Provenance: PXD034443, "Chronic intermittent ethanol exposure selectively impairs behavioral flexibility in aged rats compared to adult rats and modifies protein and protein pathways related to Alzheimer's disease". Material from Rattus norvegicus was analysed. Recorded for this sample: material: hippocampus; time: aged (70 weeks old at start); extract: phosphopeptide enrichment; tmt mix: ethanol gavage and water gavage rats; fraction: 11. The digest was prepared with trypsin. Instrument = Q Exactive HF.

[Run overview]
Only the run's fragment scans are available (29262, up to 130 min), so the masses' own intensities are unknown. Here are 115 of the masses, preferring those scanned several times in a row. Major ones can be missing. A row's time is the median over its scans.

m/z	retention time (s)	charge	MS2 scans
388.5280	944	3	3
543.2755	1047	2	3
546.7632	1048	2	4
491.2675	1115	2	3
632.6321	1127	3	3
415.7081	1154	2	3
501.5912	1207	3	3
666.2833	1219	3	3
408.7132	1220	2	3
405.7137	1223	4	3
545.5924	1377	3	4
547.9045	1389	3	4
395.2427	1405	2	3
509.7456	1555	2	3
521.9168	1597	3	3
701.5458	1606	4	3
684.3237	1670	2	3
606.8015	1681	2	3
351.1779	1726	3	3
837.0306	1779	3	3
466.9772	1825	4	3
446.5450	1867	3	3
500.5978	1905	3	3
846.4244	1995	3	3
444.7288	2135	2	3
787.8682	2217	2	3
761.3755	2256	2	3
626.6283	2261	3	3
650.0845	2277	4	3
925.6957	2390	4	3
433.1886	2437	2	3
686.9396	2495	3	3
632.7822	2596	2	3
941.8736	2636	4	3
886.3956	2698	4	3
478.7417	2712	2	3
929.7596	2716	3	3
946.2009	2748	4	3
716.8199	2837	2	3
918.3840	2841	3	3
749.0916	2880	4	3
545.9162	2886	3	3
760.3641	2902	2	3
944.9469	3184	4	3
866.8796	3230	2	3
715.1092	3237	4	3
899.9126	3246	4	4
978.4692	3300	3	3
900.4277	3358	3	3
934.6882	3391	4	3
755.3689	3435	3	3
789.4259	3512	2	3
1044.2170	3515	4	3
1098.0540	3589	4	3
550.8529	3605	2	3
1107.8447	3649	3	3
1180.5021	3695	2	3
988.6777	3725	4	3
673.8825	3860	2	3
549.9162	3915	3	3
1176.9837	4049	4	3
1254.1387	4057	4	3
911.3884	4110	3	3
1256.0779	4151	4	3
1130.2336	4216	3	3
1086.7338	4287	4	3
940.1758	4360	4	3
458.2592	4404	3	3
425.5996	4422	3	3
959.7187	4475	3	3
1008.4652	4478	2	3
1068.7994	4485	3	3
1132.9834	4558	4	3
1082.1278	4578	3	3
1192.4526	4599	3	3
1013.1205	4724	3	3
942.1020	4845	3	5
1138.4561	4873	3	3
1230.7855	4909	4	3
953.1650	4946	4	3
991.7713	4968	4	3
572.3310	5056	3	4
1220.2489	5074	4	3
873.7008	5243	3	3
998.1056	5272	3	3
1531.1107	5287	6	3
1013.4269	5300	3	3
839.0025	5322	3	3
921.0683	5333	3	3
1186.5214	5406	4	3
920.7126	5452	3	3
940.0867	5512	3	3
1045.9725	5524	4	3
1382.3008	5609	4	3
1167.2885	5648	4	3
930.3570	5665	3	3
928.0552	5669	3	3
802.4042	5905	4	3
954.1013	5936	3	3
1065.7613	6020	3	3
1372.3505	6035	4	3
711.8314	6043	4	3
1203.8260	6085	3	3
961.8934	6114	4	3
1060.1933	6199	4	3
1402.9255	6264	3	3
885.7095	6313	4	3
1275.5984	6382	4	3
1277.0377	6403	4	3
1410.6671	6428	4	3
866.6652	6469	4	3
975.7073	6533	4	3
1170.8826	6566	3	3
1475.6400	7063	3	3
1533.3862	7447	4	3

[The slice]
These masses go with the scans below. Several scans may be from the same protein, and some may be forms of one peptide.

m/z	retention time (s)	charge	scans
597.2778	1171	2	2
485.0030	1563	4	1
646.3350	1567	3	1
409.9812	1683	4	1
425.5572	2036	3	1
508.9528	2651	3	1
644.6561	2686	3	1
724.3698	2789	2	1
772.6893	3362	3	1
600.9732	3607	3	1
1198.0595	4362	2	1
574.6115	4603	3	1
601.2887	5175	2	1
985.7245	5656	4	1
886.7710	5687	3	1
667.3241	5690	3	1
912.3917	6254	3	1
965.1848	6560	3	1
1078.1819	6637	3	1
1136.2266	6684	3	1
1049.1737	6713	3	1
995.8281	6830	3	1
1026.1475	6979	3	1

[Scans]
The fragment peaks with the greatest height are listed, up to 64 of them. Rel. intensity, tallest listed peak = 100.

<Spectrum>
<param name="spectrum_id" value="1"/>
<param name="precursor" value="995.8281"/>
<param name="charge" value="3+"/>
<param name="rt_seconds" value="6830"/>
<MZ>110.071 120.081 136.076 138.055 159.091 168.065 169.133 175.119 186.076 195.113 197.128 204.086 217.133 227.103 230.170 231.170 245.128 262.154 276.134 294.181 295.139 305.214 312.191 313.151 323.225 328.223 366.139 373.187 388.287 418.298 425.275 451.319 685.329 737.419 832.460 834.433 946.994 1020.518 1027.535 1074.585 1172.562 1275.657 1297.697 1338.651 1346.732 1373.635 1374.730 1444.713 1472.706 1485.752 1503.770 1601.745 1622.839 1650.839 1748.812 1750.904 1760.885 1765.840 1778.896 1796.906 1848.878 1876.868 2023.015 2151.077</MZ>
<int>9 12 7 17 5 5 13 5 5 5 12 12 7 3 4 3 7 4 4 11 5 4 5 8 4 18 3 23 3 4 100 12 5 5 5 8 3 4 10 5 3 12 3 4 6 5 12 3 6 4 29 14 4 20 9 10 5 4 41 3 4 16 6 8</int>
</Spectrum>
Matched peaks: y(2) = 231.170; y(3) = 328.223; y(4) = 425.275; y(7) = 737.419; b(8) = 1172.562; b(10) = 1373.635; b(11) = 1472.706; b(12) = 1601.745; b(13) = 1748.812; b(14) = 1876.868; b(6)-H3PO4 = 832.460; b(8)-H3PO4 = 1074.585; b(10)-H3PO4 = 1275.657; b(11)-H3PO4 = 1374.730; b(12)-H3PO4 = 1503.770; b(13)-H3PO4 = 1650.839; b(14)-H3PO4 = 1778.896; b(16)-H3PO4 = 2023.015; b(17)-H3PO4 = 2151.077; a(11) = 1444.713; a(14) = 1848.878; int PV-CO = 169.133; int PP = 195.113; int PV = 197.128; int PF-CO = 217.133; int PF = 245.128; int FQ = 276.134; int PPV = 294.181; int QPS-H2O = 295.139; int QPS = 313.151; int FQP = 373.187; int PFQPSQ = 685.329; immonium F = 120.081; cleaved tag = 305.214
What it could be: {"[TMTpro]-RSSAGS[Phospho]LESNVEFQPFQPSQPPVL": "85%", "[TMTpro]-RSS[Phospho]AGSLESNVEFQPFQPSQPPVL": "5%"}
Source protein: IQ motif and SEC7 domain-containing protein 1 (Iqsec1, A0A0G2JUG7)

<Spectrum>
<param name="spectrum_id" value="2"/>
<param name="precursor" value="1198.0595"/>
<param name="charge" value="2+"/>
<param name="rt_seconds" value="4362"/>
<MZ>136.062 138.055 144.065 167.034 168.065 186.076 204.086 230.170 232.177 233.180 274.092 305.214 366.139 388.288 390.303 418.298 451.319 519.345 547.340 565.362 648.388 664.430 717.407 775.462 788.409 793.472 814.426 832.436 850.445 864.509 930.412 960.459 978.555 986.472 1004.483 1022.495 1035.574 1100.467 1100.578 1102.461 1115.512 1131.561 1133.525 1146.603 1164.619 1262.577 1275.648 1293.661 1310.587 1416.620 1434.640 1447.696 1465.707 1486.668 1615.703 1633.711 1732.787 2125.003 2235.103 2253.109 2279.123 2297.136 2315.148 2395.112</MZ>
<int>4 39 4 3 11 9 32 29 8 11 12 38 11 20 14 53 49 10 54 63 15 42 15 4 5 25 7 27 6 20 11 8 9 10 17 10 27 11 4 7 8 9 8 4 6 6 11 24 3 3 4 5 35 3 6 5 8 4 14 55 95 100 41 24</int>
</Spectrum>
Matched peaks: y(1) = 451.319; y(2) = 565.362; y(3) = 664.430; y(4) = 793.472; y(5) = 864.509; y(6) = 978.555; y(7) = 1035.574; y(8) = 1164.619; y(9) = 1293.661; y(11) = 1465.707; b(1) = 418.298; b(2) = 547.340; b(3) = 648.388; b(5) = 930.412; b(7) = 1102.461; y(4)-H2O = 775.462; y(8)-H2O = 1146.603; y(9)-H2O = 1275.648; y(11)-H2O = 1447.696; b(4)-H3PO4 = 717.407; b(5)-H3PO4 = 832.436; b(7)-H3PO4 = 1004.483; b(8)-H3PO4 = 1133.525; b(9)-H3PO4 = 1262.577; b(13)-H3PO4 = 1633.711; b(14)-H3PO4 = 1732.787; a(1) = 390.303; a(2) = 519.345; precursor = 2395.112; cleaved tag = 305.214
What it could be: {"[TMTpro]-LETS[Phospho]DGDEEGNAEVNK[TMTpro]": "99%"}
Source protein: Transient receptor potential cation channel subfamily V member 2 (Trpv2, Q9WUD2)

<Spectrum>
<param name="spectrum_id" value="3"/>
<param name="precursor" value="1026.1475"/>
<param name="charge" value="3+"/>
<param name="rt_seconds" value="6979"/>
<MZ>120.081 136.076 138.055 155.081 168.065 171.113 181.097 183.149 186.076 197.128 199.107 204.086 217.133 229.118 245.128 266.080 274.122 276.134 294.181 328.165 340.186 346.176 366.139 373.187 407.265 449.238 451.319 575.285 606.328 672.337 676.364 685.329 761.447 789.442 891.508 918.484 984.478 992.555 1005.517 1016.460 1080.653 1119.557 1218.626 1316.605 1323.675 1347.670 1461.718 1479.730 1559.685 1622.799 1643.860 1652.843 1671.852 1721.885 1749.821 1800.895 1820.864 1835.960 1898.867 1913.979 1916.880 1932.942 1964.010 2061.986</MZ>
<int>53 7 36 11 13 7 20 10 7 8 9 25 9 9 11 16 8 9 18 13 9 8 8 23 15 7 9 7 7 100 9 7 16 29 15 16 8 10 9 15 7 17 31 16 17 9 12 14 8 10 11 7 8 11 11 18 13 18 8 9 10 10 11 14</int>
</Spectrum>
Matched peaks: y(2) = 266.080; y(5) = 575.285; y(6) = 672.337; y(9) = 984.478; b(7) = 1016.460; b(10) = 1316.605; b(5)-H3PO4 = 676.364; b(6)-H3PO4 = 789.442; b(7)-H3PO4 = 918.484; b(8)-H3PO4 = 1005.517; b(9)-H3PO4 = 1119.557; b(10)-H3PO4 = 1218.626; b(11)-H3PO4 = 1347.670; b(13)-H3PO4 = 1622.799; int PPV = 294.181; int FQP = 373.187; int PPVL = 407.265; int PFQPSQ = 685.329; immonium F = 120.081
What it could be: {"[TMTpro]-SSAGS[Phospho]LESNVEFQPFQPSQPPVLC[Carbamidomethyl]S": "90%", "[TMTpro]-SS[Phospho]AGSLESNVEFQPFQPSQPPVLC[Carbamidomethyl]S": "5%"}
Source protein: IQ motif and SEC7 domain-containing protein 1 (Iqsec1, A0A0G2JUG7)

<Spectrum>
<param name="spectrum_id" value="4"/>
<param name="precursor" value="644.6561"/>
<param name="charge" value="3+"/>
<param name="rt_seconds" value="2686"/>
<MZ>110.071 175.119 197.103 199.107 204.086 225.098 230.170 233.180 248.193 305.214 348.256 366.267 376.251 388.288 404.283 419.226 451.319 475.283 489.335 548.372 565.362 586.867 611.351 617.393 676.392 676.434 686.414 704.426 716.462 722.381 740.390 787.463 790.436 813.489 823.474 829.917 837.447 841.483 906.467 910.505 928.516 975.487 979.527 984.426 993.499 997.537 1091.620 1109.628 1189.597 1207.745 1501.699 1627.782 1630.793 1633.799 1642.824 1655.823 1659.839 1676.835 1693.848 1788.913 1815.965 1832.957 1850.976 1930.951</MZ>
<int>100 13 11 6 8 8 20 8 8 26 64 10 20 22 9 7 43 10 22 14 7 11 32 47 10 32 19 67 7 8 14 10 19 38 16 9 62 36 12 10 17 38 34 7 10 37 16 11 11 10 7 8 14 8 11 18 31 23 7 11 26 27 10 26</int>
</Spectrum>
Matched peaks: y(1) = 451.319; y(2) = 611.351; y(3) = 740.390; y(4) = 837.447; y(4)^2 = 419.226; b(1) = 376.251; b(2) = 489.335; b(3) = 617.393; b(4) = 704.426; b(5) = 841.483; b(6) = 928.516; y(3)-H2O = 722.381; y(5)-H3PO4 = 906.467; y(6)-H3PO4 = 993.499; b(4)-H2O = 686.414; b(5)-H2O = 823.474; b(6)-H2O = 910.505; b(7)-H3PO4 = 997.537; a(1) = 348.256; a(4) = 676.434; a(5) = 813.489; int SH-CO = 197.103; int SH = 225.098; immonium H = 110.071; cleaved tag = 305.214
What it could be: {"[TMTpro]-ALQSHSS[Phospho]PEC[Carbamidomethyl]K[TMTpro]": "99%"}
Source protein: PNKD metallo-beta-lactamase domain containing (Pnkd, D3ZXB0)

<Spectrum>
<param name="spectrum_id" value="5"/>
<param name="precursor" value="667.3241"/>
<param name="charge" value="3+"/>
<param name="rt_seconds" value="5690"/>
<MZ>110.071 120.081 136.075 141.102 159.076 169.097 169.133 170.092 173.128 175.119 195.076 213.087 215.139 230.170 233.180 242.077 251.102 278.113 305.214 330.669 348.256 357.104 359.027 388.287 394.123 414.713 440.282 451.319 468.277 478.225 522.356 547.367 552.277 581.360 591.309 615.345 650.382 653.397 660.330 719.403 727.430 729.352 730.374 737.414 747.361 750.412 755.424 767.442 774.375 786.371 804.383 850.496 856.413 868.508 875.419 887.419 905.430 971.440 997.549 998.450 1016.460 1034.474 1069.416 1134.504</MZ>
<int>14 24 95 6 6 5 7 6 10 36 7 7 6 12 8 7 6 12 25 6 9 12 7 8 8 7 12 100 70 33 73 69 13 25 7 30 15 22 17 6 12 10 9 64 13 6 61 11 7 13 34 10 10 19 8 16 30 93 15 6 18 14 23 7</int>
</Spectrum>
Matched peaks: y(1) = 175.119; y(4) = 478.225; y(5) = 591.309; b(1) = 468.277; b(2) = 581.360; b(4) = 755.424; b(5) = 868.508; b(6) = 997.549; y(6)-H3PO4 = 660.330; y(6)-H3PO4^2 = 330.669; y(7)-H3PO4 = 747.361; y(8)-H3PO4 = 804.383; y(9)-H3PO4 = 905.430; y(10)-H3PO4 = 1034.474; b(3)-H2O = 650.382; b(4)-H2O = 737.414; b(5)-H2O = 850.496; a(1) = 440.282; a(4) = 727.430; int TG = 159.076; immonium Y = 136.075; cleaved tag = 305.214
What it could be: {"[TMTpro]-YLSSLETGSS[Phospho]LSTDR": "95%"}
Source protein: IQ motif and SEC7 domain-containing protein 1 (Iqsec1, A0A0G2JUG7)

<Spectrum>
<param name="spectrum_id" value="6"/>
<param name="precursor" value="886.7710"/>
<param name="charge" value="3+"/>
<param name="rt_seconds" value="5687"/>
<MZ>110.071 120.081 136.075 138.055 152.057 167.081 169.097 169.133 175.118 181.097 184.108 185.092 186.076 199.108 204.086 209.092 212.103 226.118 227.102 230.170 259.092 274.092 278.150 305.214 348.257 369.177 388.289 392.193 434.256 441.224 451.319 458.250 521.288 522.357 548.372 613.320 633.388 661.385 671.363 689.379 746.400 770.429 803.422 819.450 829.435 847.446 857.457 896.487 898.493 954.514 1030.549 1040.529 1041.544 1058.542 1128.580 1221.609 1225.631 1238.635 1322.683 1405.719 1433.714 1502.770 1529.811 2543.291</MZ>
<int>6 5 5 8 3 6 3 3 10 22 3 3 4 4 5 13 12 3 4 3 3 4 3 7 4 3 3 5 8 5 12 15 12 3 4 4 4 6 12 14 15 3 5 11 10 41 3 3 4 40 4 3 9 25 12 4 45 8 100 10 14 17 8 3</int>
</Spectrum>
Matched peaks: y(1) = 175.118; y(3) = 458.250; y(6) = 671.363; y(7) = 770.429; y(8) = 857.457; y(9) = 954.514; y(10) = 1041.544; y(11) = 1128.580; y(12) = 1225.631; y(12)^2 = 613.320; y(13) = 1322.683; b(1) = 434.256; b(2) = 521.288; b(4) = 689.379; b(5) = 746.400; b(6) = 847.446; b(8) = 1058.542; y(3)-NH3 = 441.224; y(14)-H3PO4 = 1405.719; y(15)-H3PO4 = 1502.770; b(6)-H2O = 829.435; b(8)-H2O = 1040.529; b(10)-H3PO4 = 1238.635; a(4) = 661.385; a(6) = 819.450; a(8) = 1030.549; int SP-H2O = 167.081; int PA = 169.097; int TP-H2O = 181.097; int PN-CO = 184.108; int SP = 185.092; int TP = 199.108; int PN = 212.103; int PAG = 226.118; int PPSS = 369.177; cleaved tag = 305.214
What it could be: {"[TMTpro]-ESPAGTPNPT[Phospho]PPSSPSVGGVPWR": "99%"}
Source protein: Serine/threonine-protein kinase BRSK2 (Brsk2, D3ZML2)

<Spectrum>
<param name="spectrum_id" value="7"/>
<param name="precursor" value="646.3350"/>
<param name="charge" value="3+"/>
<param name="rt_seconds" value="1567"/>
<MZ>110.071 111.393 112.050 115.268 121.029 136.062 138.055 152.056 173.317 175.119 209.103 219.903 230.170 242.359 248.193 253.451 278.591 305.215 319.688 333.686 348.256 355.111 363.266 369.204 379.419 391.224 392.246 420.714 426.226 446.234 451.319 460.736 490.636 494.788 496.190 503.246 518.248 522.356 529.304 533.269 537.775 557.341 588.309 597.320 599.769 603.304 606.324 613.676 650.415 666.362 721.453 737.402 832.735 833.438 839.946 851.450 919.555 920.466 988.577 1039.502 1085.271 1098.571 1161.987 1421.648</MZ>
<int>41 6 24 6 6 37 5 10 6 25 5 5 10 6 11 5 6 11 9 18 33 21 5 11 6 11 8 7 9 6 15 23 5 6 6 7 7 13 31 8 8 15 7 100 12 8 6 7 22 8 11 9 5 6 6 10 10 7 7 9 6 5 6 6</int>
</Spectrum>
Matched peaks: y(1) = 451.319; y(2) = 522.356; y(4) = 650.415; y(5) = 721.453; y(7) = 919.555; b(1) = 392.246; b(2) = 529.304; b(3) = 666.362; b(3)^2 = 333.686; b(4) = 737.402; b(4)^2 = 369.204; b(5) = 851.450; b(5)^2 = 426.226; y(8)-H3PO4 = 988.577; y(8)-H3PO4^2 = 494.788; b(5)-H2O = 833.438; b(6)-H3PO4 = 920.466; b(6)-H3PO4^2 = 460.736; b(8)-H2O^2 = 599.769; precursor-H3PO4^3 = 613.676; immonium H = 110.071; cleaved tag = 305.215
What it could be: {"[TMTpro]-SHHANS[Phospho]PTAGAAK[TMTpro]": "99%"}
Source protein: Microtubule-associated protein RP/EB family member 2 (Mapre2, Q3B8Q0)

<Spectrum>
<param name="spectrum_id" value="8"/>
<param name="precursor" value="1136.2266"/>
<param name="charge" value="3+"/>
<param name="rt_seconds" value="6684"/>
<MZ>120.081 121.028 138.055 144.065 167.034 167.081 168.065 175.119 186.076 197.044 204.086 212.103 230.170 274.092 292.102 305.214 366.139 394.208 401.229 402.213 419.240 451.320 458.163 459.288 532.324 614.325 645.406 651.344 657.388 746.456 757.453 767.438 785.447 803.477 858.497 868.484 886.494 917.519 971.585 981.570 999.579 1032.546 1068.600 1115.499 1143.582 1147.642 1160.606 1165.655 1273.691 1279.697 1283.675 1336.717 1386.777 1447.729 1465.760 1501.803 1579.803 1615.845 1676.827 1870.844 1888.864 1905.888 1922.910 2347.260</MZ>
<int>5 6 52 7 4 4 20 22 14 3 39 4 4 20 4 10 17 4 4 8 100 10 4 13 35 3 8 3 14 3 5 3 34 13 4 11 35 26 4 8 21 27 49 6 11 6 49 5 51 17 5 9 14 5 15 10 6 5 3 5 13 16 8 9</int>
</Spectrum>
Matched peaks: y(1) = 175.119; y(3) = 419.240; y(4) = 532.324; y(5) = 645.406; y(6) = 746.456; y(7) = 803.477; y(8) = 917.519; y(9) = 1032.546; y(10) = 1160.606; y(11) = 1273.691; y(12) = 1386.777; y(13) = 1501.803; y(14) = 1615.845; b(2) = 459.288; b(4) = 657.388; b(5) = 785.447; b(6) = 886.494; b(7) = 999.579; y(3)-H2O = 401.229; y(3)-NH3 = 402.213; y(10)-NH3 = 1143.582; b(5)-H2O = 767.438; b(6)-H2O = 868.484; b(7)-H2O = 981.570; b(8)-H3PO4 = 1068.600; b(9)-H3PO4 = 1165.655; b(10)-H3PO4 = 1279.697; b(11)-H3PO4 = 1336.717; b(12)-H3PO4 = 1465.760; b(13)-H3PO4 = 1579.803; b(16)-H3PO4 = 1922.910; a(5) = 757.453; a(6) = 858.497; a(7) = 971.585; int PN = 212.103; int NNND = 458.163; immonium F = 120.081; cleaved tag = 305.214
What it could be: {"[TMTpro]-PGPTQTLS[Phospho]PNGENNNDIIQDNGTIIPFR": "98%"}
Source protein: Microtubule-associated protein RP/EB family member 2 (Mapre2, Q3B8Q0)

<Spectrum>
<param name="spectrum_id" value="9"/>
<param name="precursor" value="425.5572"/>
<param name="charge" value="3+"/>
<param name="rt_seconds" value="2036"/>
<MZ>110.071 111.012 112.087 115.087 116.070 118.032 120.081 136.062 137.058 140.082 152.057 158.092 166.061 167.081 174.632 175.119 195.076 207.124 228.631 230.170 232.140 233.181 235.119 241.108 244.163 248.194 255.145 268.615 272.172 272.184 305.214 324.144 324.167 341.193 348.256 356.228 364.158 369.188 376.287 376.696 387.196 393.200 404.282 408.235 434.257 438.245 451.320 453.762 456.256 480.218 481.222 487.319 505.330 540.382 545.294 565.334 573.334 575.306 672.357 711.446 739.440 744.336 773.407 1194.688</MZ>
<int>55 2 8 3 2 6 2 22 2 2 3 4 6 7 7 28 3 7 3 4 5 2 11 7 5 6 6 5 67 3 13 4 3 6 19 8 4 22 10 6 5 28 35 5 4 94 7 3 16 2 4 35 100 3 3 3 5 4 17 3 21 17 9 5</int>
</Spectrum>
Matched peaks: y(1) = 175.119; y(2) = 272.172; y(4)^2 = 268.615; b(1) = 404.282; b(2) = 505.330; b(4) = 739.440; y(1)-NH3 = 158.092; y(2)-NH3 = 255.145; y(3)-H3PO4 = 341.193; y(4)-H3PO4 = 438.245; y(5)-H3PO4 = 575.306; y(6)-H3PO4 = 672.357; y(7)-H3PO4 = 773.407; b(2)-H2O = 487.319; a(1) = 376.287; a(4) = 711.446; int PH-CO = 207.124; int PH = 235.119; immonium H = 110.071; immonium R-NH3 = 112.087; cleaved tag = 305.214
What it could be: {"[TMTpro]-VTPHPS[Phospho]PR": "99%"}
Source protein: Serine/threonine-protein kinase BRSK2 (Brsk2, D3ZML2)

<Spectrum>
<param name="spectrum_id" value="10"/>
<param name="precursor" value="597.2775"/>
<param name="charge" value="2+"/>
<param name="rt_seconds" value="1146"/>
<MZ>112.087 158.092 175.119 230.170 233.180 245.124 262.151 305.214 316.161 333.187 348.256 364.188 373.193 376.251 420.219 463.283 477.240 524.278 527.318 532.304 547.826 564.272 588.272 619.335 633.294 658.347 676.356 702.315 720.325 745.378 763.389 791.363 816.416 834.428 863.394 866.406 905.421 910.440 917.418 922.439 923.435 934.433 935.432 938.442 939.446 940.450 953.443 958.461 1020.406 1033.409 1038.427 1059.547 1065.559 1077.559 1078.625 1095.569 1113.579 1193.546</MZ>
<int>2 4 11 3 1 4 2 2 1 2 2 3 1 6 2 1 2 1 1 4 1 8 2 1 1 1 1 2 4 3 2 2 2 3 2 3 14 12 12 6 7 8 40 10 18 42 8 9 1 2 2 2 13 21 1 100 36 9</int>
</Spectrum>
Matched peaks: y(1) = 175.119; y(2) = 262.151; y(3) = 333.187; y(4) = 420.219; y(5) = 477.240; y(6) = 564.272; b(1) = 376.251; b(2) = 463.283; y(1)-NH3 = 158.092; y(2)-NH3 = 245.124; y(3)-NH3 = 316.161; y(7)-H3PO4 = 633.294; y(8)-H3PO4 = 720.325; b(3)-H3PO4 = 532.304; b(4)-H3PO4 = 619.335; b(5)-H3PO4 = 676.356; b(6)-H3PO4 = 763.389; b(7)-H3PO4 = 834.428; a(1) = 348.256; precursor-H2O^2 = 588.272; precursor = 1193.546; immonium R-NH3 = 112.087; cleaved tag = 305.214
What it could be: {"[TMTpro]-ASS[Phospho]SGSASR": "90%"}
Source protein: Microtubule-associated protein RP/EB family member 2 (Mapre2, Q3B8Q0)

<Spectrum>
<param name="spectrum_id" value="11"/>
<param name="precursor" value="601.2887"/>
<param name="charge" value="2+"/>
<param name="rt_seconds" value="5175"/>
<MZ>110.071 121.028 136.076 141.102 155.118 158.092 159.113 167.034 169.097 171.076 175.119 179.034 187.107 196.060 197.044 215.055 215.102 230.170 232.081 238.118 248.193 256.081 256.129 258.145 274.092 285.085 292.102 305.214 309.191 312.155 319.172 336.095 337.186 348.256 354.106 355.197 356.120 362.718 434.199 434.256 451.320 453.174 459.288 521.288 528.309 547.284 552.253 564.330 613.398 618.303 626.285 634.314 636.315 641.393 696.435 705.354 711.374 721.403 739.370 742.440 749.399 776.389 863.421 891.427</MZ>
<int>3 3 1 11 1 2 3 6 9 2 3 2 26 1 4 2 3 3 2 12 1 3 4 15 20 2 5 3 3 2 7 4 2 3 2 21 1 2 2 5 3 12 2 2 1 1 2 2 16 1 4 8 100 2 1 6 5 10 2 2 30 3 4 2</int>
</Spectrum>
Matched peaks: y(2) = 285.085; y(3) = 356.120; y(4) = 453.174; b(1) = 434.256; b(2) = 521.288; b(3) = 636.315; b(4) = 749.399; y(2)-H3PO4 = 187.107; y(3)-H3PO4 = 258.145; y(4)-H3PO4 = 355.197; b(3)-H2O = 618.303; a(4) = 721.403; int PA-CO = 141.102; int PA = 169.097; int PAS[Phospho] = 336.095; cleaved tag = 305.214
What it could be: {"[TMTpro]-ESDIPAS[Phospho]V": "99%"}
Source protein: Protein farnesyltransferase/geranylgeranyltransferase type-1 subunit alpha (Fnta, Q04631)

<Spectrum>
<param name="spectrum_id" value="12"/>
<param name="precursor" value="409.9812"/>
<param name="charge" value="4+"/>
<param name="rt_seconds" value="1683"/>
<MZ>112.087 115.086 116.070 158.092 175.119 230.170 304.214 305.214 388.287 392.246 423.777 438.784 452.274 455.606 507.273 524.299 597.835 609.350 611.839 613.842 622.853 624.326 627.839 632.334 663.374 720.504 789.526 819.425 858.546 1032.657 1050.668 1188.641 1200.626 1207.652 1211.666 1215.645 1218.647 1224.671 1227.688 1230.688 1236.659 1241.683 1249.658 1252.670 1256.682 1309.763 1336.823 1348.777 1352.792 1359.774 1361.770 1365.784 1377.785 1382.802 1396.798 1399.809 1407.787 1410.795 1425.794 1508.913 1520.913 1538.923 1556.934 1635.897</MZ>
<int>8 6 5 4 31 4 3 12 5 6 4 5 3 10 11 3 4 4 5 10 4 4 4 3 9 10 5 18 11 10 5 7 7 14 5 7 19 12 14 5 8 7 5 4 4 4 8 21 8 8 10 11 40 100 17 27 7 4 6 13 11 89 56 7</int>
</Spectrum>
Matched peaks: y(1) = 175.119; y(2)^2 = 304.214; y(3) = 720.504; b(1) = 392.246; b(2) = 507.273; b(3) = 663.374; y(1)-NH3 = 158.092; y(4)-H3PO4 = 789.526; y(5)-H3PO4^2 = 438.784; y(6)-H3PO4 = 1032.657; b(5)-H3PO4 = 819.425; immonium R-NH3 = 112.087; cleaved tag = 305.214
What it could be: {"[TMTpro]-SDRSS[Phospho]LK[TMTpro]R": "65%", "[TMTpro]-SDRS[Phospho]SLK[TMTpro]R": "25%"}
Source protein: IQ motif and SEC7 domain-containing protein 1 (Iqsec1, A0A0G2JUG7)

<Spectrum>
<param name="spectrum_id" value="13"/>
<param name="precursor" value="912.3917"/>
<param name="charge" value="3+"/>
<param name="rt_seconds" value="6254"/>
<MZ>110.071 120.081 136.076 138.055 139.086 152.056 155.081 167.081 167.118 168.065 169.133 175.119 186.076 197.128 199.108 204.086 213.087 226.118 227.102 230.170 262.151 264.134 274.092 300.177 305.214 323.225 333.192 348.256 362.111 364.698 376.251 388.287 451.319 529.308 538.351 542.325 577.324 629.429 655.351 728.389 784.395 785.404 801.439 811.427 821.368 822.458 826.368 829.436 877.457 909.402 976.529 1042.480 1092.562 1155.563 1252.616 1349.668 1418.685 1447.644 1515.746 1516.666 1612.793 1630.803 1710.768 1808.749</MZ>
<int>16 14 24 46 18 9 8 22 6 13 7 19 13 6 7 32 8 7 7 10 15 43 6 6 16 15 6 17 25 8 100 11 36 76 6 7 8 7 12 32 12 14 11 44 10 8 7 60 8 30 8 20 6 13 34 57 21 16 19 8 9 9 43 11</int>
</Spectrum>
Matched peaks: y(1) = 175.119; y(2) = 262.151; y(5) = 529.308; y(13) = 1447.644; y(16) = 1808.749; b(1) = 376.251; b(5) = 826.368; y(7)-H3PO4 = 655.351; y(8)-H3PO4 = 784.395; y(10)-H3PO4 = 1042.480; y(11)-H3PO4 = 1155.563; y(12)-H3PO4 = 1252.616; y(13)-H3PO4 = 1349.668; y(14)-H3PO4 = 1516.666; y(16)-H3PO4 = 1710.768; b(3)-H3PO4 = 542.325; b(5)-H3PO4 = 728.389; b(6)-H3PO4 = 829.436; b(6)-H2O = 909.402; a(1) = 348.256; int PG = 155.081; int TP = 199.108; int PPS[Phospho] = 362.111; cleaved tag = 305.214
What it could be: {"[TMTpro]-APS[Phospho]GETPPS[Phospho]PPLEEEGS[Phospho]PGLSR": "95%"}
Source protein: Zinc finger protein 219 (Zfp219, A6KEF7)

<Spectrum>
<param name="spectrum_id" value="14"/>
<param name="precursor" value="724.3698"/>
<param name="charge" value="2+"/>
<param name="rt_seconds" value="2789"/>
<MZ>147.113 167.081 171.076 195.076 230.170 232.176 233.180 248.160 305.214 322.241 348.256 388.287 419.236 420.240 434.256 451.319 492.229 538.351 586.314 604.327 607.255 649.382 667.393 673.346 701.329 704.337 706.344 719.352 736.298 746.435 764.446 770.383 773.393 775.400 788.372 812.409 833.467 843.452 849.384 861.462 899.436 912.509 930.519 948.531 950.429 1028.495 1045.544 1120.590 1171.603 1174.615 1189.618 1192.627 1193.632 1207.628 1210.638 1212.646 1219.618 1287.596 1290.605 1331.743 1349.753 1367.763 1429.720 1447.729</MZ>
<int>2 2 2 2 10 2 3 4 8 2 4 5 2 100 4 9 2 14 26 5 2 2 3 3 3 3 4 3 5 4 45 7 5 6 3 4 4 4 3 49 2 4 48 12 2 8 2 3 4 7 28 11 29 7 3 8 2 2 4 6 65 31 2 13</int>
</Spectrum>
Matched peaks: y(1) = 451.319; y(2) = 538.351; y(3) = 667.393; y(4) = 764.446; y(6) = 1028.495; b(1) = 420.240; y(3)-H2O = 649.382; y(4)-H2O = 746.435; y(5)-H3PO4 = 833.467; y(6)-H3PO4 = 930.519; b(3)-H3PO4 = 586.314; b(5)-H3PO4 = 812.409; b(6)-H3PO4 = 899.436; precursor = 1447.729; cleaved tag = 305.214
What it could be: {"[TMTpro]-DPS[Phospho]PESK[TMTpro]": "99%"}
Source protein: Polyhomeotic homolog 3 (Phc3, A0A0G2K2B0)

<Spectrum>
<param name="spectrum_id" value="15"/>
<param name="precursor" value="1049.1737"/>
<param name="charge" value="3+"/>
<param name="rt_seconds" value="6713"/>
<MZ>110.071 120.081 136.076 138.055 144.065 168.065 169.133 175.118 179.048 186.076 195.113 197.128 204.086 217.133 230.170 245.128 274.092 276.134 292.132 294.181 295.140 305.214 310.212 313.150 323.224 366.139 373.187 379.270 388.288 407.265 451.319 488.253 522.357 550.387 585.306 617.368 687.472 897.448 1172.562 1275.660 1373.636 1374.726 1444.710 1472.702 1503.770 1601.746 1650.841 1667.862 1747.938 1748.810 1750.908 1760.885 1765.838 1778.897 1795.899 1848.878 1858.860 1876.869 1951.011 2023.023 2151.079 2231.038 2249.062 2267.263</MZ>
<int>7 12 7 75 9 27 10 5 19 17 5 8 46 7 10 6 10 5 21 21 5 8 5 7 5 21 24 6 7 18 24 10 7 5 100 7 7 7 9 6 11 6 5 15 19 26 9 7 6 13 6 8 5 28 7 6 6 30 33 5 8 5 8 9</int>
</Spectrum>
Against scan 1, this peptide measures about 160.04 Da heavier. Shared peaks include scan 1's b(10), b(11), b(12), b(13) and b(14). Moved by the same mass: that scan's y(3) to 488.253 (y(4) here), y(4) to 585.306 (y(5) here), y(7) to 897.448 (y(8) here).
Matched peaks: y(1) = 179.048; y(2) = 292.132; y(4) = 488.253; y(5) = 585.306; y(8) = 897.448; b(10) = 1373.636; b(11) = 1472.702; b(12) = 1601.746; b(13) = 1748.810; b(14) = 1876.869; b(17) = 2249.062; y(3)-H2O = 373.187; b(3)-H2O = 617.368; b(10)-H3PO4 = 1275.660; b(11)-H3PO4 = 1374.726; b(12)-H3PO4 = 1503.770; b(13)-H3PO4 = 1650.841; b(14)-H3PO4 = 1778.897; b(14)-H2O = 1858.860; b(16)-H3PO4 = 2023.023; b(17)-H3PO4 = 2151.079; b(17)-H2O = 2231.038; a(11) = 1444.710; a(14) = 1848.878; int PV-CO = 169.133; int PP = 195.113; int PV = 197.128; int PF-CO = 217.133; int PF = 245.128; int FQ = 276.134; int PPV = 294.181; int QPS-H2O = 295.140; int PVL = 310.212; int QPS = 313.150; int PPVL = 407.265; immonium F = 120.081; cleaved tag = 305.214
What it could be: {"[TMTpro]-RSSAGSLES[Phospho]NVEFQPFQPSQPPVLC[Carbamidomethyl]": "70%", "[TMTpro]-RSSAGS[Phospho]LESNVEFQPFQPSQPPVLC[Carbamidomethyl]": "25%"}
Source protein: IQ motif and SEC7 domain-containing protein 1 (Iqsec1, A0A0G2JUG7)

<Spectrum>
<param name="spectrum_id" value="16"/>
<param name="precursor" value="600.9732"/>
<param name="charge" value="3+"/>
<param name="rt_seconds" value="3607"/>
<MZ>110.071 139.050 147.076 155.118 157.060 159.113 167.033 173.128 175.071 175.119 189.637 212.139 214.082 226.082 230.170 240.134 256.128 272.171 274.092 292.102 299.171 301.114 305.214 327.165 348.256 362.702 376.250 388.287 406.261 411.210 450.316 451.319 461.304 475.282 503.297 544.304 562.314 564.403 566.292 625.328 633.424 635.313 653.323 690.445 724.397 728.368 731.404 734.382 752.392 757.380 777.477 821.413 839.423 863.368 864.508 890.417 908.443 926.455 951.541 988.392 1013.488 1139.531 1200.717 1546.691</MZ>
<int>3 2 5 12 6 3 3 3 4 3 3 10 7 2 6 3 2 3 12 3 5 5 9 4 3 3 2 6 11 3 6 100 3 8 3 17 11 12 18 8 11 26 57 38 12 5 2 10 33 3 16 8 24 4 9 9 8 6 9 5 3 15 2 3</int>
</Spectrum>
Matched peaks: y(1) = 451.319; y(2) = 564.403; y(3) = 731.404; b(1) = 406.261; b(2) = 566.292; b(3) = 653.323; b(4) = 752.392; b(5) = 839.423; b(6) = 926.455; b(7) = 1013.488; y(3)-H3PO4 = 633.424; y(4)-H3PO4 = 690.445; y(5)-H3PO4 = 777.477; y(6)-H3PO4 = 864.508; y(7)-H3PO4 = 951.541; b(3)-H2O = 635.313; b(4)-H2O = 734.382; b(5)-H2O = 821.413; b(6)-H2O = 908.443; b(9)-H3PO4 = 1139.531; a(3) = 625.328; a(4) = 724.397; int SS-CO = 147.076; int SS-H2O = 157.060; int SS = 175.071; cleaved tag = 305.214
What it could be: {"[TMTpro]-TC[Carbamidomethyl]SVSSSGS[Phospho]IK[TMTpro]": "99%"}
Source protein: RCG59981 (Elfn2, A6HSL8)

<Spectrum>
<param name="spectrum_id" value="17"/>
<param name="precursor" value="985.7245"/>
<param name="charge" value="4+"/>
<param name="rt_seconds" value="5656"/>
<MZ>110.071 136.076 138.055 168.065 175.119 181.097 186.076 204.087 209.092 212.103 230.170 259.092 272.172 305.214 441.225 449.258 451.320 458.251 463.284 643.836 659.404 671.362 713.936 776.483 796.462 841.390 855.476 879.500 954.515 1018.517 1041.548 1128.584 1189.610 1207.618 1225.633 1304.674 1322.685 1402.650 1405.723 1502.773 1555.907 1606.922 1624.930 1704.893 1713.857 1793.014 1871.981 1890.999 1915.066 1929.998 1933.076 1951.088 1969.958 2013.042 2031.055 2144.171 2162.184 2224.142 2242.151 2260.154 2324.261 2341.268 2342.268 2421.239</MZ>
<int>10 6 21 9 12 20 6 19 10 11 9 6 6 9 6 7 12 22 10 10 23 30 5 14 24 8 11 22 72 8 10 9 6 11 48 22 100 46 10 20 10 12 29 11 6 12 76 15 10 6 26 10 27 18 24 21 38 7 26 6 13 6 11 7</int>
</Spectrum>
Compared with scan 6, the neutral mass is about 1281.58 Da heavier. The peaks in common include scan 6's y(1), y(3), y(6), y(9), y(10), y(11), y(12) and y(13).
Matched peaks: y(1) = 175.119; y(3) = 458.251; y(6) = 671.362; y(9) = 954.515; y(10) = 1041.548; y(11) = 1128.584; y(12) = 1225.633; y(13) = 1322.685; b(2) = 463.284; b(4) = 659.404; b(5) = 796.462; b(6)^2 = 449.258; b(8)^2 = 713.936; b(9) = 1555.907; b(12) = 1890.999; y(3)-NH3 = 441.225; y(12)-H2O = 1207.618; y(13)-H2O = 1304.674; y(14)-H3PO4 = 1405.723; y(15)-H3PO4 = 1502.773; y(17)-H3PO4 = 1713.857; b(6)-H2O = 879.500; b(10)-H3PO4 = 1624.930; b(10)-H2O = 1704.893; b(12)-H3PO4 = 1793.014; b(13)-H2O = 1929.998; b(14)-H3PO4 = 2031.055; b(16)-H3PO4 = 2242.151; int PN = 212.103; immonium H = 110.071; cleaved tag = 305.214
What it could be: {"[TMTpro]-GTPVHTPK[TMTpro]ES[Phospho]PAGT[Phospho]PNPT[Phospho]PPSSPSVGGVPWR": "95%"}
Source protein: Serine/threonine-protein kinase BRSK2 (Brsk2, D3ZML2)

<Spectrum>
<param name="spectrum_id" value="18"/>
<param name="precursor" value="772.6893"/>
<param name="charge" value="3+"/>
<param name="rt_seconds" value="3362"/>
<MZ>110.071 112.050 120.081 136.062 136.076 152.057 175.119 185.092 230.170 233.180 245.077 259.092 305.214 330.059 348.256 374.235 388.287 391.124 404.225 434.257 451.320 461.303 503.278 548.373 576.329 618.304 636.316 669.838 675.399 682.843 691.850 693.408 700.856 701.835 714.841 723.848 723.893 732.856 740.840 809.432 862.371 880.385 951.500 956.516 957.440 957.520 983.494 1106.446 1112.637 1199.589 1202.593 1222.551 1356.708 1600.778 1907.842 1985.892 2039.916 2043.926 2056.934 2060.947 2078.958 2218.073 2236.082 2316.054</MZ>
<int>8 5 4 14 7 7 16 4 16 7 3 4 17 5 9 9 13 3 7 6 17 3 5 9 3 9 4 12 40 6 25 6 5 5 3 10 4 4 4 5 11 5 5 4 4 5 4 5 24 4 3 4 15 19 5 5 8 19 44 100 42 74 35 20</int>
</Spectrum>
Matched peaks: y(1) = 175.119; y(3) = 404.225; y(6) = 1112.637; y(8) = 1356.708; y(10) = 1600.778; b(1) = 434.257; b(2)-H3PO4 = 503.278; b(3)-H3PO4 = 618.304; b(5)-H3PO4 = 862.371; b(7)-H3PO4 = 1106.446; precursor = 2316.054; immonium F = 120.081; cleaved tag = 305.214
What it could be: {"[TMTpro]-ES[Phospho]DEDEDFK[TMTpro]EQTR": "99%"}
Source protein: Septin-2 (Septin2, Q91Y81)

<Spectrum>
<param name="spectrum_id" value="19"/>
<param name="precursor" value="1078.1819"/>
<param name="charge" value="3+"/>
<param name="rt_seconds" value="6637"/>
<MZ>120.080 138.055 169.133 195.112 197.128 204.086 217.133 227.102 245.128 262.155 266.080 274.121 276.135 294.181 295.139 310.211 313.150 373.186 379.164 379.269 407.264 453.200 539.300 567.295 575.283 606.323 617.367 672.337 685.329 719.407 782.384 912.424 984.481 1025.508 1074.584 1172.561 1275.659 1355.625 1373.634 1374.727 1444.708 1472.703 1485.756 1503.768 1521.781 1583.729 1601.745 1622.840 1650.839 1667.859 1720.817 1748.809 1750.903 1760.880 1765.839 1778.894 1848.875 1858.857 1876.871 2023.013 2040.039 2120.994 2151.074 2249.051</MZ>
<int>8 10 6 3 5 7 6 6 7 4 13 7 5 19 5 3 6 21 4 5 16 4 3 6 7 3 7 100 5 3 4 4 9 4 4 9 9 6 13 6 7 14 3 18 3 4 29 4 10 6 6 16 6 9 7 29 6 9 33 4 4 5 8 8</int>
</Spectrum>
Matched peaks: y(2) = 266.080; y(3) = 379.164; y(5) = 575.283; y(6) = 672.337; y(9) = 984.481; b(8) = 1172.561; b(10) = 1373.634; b(11) = 1472.703; b(12) = 1601.745; b(13) = 1748.809; b(14) = 1876.871; b(16) = 2120.994; b(17) = 2249.051; y(7)-H2O = 782.384; b(3)-H3PO4 = 617.367; b(6)-H2O = 912.424; b(7)-H2O = 1025.508; b(8)-H3PO4 = 1074.584; b(10)-H3PO4 = 1275.659; b(10)-H2O = 1355.625; b(11)-H3PO4 = 1374.727; b(12)-H3PO4 = 1503.768; b(12)-H2O = 1583.729; b(13)-H3PO4 = 1650.839; b(14)-H3PO4 = 1778.894; b(14)-H2O = 1858.857; b(16)-H3PO4 = 2023.013; b(17)-H3PO4 = 2151.074; a(11) = 1444.708; a(13) = 1720.817; a(14) = 1848.875; int PV-CO = 169.133; int PP = 195.112; int PV = 197.128; int PF-CO = 217.133; int PF = 245.128; int LC[Carbamidomethyl] = 274.121; int FQ = 276.135; int PPV = 294.181; int QPS-H2O = 295.139; int PVL = 310.211; int QPS = 313.150; int FQP = 373.186; int PPVL = 407.264; int PPVLC[Carbamidomethyl] = 567.295; int PSQPPV = 606.323; int PFQPSQ = 685.329; immonium F = 120.080
What it could be: {"[TMTpro]-RSS[Phospho]AGSLESNVEFQPFQPSQPPVLC[Carbamidomethyl]S": "50%", "[TMTpro]-RS[Phospho]SAGSLESNVEFQPFQPSQPPVLC[Carbamidomethyl]S": "35%", "[TMTpro]-RSSAGS[Phospho]LESNVEFQPFQPSQPPVLC[Carbamidomethyl]S": "15%"}
Source protein: IQ motif and SEC7 domain-containing protein 1 (Iqsec1, A0A0G2JUG7)

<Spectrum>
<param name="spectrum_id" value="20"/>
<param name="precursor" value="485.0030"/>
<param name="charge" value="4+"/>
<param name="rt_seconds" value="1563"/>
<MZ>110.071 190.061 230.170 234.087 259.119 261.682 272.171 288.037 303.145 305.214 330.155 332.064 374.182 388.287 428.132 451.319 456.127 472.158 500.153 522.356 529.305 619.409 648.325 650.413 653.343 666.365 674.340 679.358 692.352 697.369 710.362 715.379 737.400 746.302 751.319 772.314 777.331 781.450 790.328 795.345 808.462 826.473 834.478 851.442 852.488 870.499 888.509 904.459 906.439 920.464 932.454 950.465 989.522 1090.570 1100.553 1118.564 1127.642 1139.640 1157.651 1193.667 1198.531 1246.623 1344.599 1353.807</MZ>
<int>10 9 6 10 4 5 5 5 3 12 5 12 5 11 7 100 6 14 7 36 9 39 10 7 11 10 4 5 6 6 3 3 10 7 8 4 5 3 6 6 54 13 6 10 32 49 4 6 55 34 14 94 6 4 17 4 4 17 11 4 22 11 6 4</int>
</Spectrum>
Same neutral mass as scan 7, at another charge and at about the same time. The peaks in common include scan 7's b(2), b(3), b(4), b(5), y(1), y(2) and y(4).
Matched peaks: y(1) = 451.319; y(2) = 522.356; y(2)^2 = 261.682; y(4) = 650.413; b(2) = 529.305; b(3) = 666.365; b(4) = 737.400; b(5) = 851.442; b(10) = 1344.599; b(6)-H3PO4 = 920.464; b(8)-H3PO4 = 1118.564; b(8)-H2O = 1198.531; b(10)-H3PO4 = 1246.623; immonium H = 110.071; cleaved tag = 305.214
What it could be: {"[TMTpro]-SHHANS[Phospho]PTAGAAK[TMTpro]": "95%"}
Source protein: Microtubule-associated protein RP/EB family member 2 (Mapre2, Q3B8Q0)

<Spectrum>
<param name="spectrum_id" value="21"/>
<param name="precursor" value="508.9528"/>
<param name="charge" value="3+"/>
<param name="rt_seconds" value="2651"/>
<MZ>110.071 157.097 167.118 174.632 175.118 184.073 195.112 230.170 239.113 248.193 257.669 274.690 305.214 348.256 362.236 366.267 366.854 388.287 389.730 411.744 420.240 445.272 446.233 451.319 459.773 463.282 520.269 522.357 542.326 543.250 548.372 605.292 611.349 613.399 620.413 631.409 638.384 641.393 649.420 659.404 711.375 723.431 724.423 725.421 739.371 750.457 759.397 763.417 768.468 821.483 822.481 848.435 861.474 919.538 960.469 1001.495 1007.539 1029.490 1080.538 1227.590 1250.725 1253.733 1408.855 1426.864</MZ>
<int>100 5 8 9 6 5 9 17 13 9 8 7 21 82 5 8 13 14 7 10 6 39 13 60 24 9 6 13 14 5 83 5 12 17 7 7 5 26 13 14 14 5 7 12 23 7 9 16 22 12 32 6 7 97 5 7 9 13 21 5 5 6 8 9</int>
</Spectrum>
Matched peaks: y(1) = 451.319; y(2) = 548.372; y(2)^2 = 274.690; y(3) = 649.420; b(1) = 362.236; b(2) = 543.250; b(4) = 739.371; y(3)-H2O = 631.409; y(4)-H2O = 768.468; b(2)-H3PO4 = 445.272; b(3)-H3PO4 = 542.326; b(4)-H3PO4 = 641.393; b(5)-H3PO4^2 = 389.730; a(4) = 711.375; immonium H = 110.071; cleaved tag = 305.214
What it could be: {"[TMTpro]-GT[Phospho]PVHTPK[TMTpro]": "99%"}
Source protein: Serine/threonine-protein kinase BRSK2 (Brsk2, D3ZML2)

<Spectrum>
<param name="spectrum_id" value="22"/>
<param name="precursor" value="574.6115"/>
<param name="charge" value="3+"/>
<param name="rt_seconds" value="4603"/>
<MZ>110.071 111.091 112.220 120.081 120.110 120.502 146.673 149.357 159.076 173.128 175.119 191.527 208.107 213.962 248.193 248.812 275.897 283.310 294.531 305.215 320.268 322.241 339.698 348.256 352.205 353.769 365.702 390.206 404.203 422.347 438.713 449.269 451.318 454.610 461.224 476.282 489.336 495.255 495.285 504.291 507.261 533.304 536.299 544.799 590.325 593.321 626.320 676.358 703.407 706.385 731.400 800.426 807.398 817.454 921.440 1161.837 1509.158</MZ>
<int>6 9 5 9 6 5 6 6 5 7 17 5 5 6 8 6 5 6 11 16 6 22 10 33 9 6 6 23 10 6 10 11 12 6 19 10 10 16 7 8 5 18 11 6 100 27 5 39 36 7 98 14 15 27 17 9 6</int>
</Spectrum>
Matched peaks: y(1) = 175.119; y(4) = 476.282; y(5) = 533.304; y(6) = 590.325; y(7) = 703.407; y(7)^2 = 352.205; y(8) = 817.454; b(2) = 449.269; b(3) = 536.299; b(4) = 593.321; y(8)-NH3 = 800.426; b(5)-H3PO4 = 676.358; b(6)-H3PO4 = 807.398; b(7)-H3PO4 = 921.440; cleaved tag = 305.215
What it could be: {"[TMTpro]-SGSGT[Phospho]MNLGGSLTR": "99%"}
Source protein: F-actin-capping protein subunit beta (Capzb, Q5XI32)

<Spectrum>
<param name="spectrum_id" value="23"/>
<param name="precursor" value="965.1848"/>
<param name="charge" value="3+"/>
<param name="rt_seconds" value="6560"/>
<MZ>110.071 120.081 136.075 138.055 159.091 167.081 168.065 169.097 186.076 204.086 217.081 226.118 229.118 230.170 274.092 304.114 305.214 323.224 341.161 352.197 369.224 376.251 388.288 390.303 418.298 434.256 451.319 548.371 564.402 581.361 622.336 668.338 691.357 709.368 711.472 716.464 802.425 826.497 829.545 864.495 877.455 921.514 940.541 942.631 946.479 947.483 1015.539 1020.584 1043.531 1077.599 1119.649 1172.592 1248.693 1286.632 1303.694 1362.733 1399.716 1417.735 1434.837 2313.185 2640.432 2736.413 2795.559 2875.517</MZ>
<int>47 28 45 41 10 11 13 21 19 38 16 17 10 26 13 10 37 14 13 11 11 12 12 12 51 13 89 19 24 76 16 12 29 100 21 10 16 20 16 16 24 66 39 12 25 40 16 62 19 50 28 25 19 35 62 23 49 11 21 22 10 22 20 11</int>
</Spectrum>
Matched peaks: y(1) = 451.319; y(2) = 564.402; y(3) = 711.472; y(4) = 826.497; y(5) = 940.541; y(6) = 1077.599; y(8) = 1303.694; y(9) = 1417.735; y(9)^2 = 709.368; y(17) = 2313.185; b(1) = 418.298; b(2) = 581.361; b(4) = 864.495; b(5) = 921.514; b(6) = 1020.584; b(7) = 1119.649; b(8) = 1248.693; y(9)-H2O = 1399.716; a(1) = 390.303; int VE = 229.118; int PWG = 341.161; int PWGVVE = 668.338; immonium H = 110.071; immonium F = 120.081; immonium Y = 136.075; immonium W = 159.091; cleaved tag = 305.214
What it could be: {"[TMTpro]-LYPWGVVEVENPEHNDFLK[TMTpro]": "99%"}
Source protein: Septin-2 (Septin2, Q91Y81)

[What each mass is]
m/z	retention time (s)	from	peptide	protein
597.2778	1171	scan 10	[TMTpro]-ASS[Phospho]SGSASR	Mapre2
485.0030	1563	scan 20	[TMTpro]-SHHANS[Phospho]PTAGAAK[TMTpro]	Mapre2
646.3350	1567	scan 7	[TMTpro]-SHHANS[Phospho]PTAGAAK[TMTpro]	Mapre2
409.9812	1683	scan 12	[TMTpro]-SDRSS[Phospho]LK[TMTpro]R (site uncertain)	Iqsec1
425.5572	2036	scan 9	[TMTpro]-VTPHPS[Phospho]PR	Brsk2
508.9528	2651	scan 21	[TMTpro]-GT[Phospho]PVHTPK[TMTpro]	Brsk2
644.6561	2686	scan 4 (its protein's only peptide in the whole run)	[TMTpro]-ALQSHSS[Phospho]PEC[Carbamidomethyl]K[TMTpro]	Pnkd (rests on one peptide)
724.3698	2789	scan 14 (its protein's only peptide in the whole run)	[TMTpro]-DPS[Phospho]PESK[TMTpro]	Phc3 (rests on one peptide)
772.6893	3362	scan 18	[TMTpro]-ES[Phospho]DEDEDFK[TMTpro]EQTR	Septin2
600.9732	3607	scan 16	[TMTpro]-TC[Carbamidomethyl]SVSSSGS[Phospho]IK[TMTpro]	Elfn2
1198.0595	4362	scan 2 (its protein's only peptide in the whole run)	[TMTpro]-LETS[Phospho]DGDEEGNAEVNK[TMTpro]	Trpv2 (rests on one peptide)
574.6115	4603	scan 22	[TMTpro]-SGSGT[Phospho]MNLGGSLTR	Capzb
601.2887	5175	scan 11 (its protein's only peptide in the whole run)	[TMTpro]-ESDIPAS[Phospho]V	Fnta (rests on one peptide)
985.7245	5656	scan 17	[TMTpro]-GTPVHTPK[TMTpro]ES[Phospho]PAGT[Phospho]PNPT[Phospho]PPSSPSVGGVPWR	Brsk2
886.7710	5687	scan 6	[TMTpro]-ESPAGTPNPT[Phospho]PPSSPSVGGVPWR	Brsk2
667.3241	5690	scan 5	[TMTpro]-YLSSLETGSS[Phospho]LSTDR	Iqsec1
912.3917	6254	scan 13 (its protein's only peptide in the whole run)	[TMTpro]-APS[Phospho]GETPPS[Phospho]PPLEEEGS[Phospho]PGLSR	Zfp219 (rests on one peptide)
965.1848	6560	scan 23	[TMTpro]-LYPWGVVEVENPEHNDFLK[TMTpro]	Septin2
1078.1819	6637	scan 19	[TMTpro]-RSS[Phospho]AGSLESNVEFQPFQPSQPPVLC[Carbamidomethyl]S (site uncertain)	Iqsec1
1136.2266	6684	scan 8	[TMTpro]-PGPTQTLS[Phospho]PNGENNNDIIQDNGTIIPFR	Mapre2
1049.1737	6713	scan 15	[TMTpro]-RSSAGSLES[Phospho]NVEFQPFQPSQPPVLC[Carbamidomethyl] (site uncertain)	Iqsec1
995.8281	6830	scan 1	[TMTpro]-RSSAGS[Phospho]LESNVEFQPFQPSQPPVL (site uncertain)	Iqsec1
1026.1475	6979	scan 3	[TMTpro]-SSAGS[Phospho]LESNVEFQPFQPSQPPVLC[Carbamidomethyl]S (site uncertain)	Iqsec1

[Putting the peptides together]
- Scans 1, 3, 5, 12, 15 and 19: 6 peptides of IQ motif and SEC7 domain-containing protein 1 (Iqsec1, A0A0G2JUG7). These scans cover residues 7-21, 395-402 and 937-962 of its 962 residues.
- Scans 6, 9, 17 and 21: 4 peptides of Serine/threonine-protein kinase BRSK2 (Brsk2, D3ZML2). These scans cover residues 431-438 and 447-477 of its 735 residues.
- Scans 7, 8, 10 and 20: 3 peptides of Microtubule-associated protein RP/EB family member 2 (Mapre2, Q3B8Q0). These scans cover residues 2-29, 194-206 and 226-234 of its 326 residues.
- Scans 18 and 23: 2 peptides of Septin-2 (Septin2, Q91Y81). These scans cover residues 217-229 and 257-275 of its 361 residues.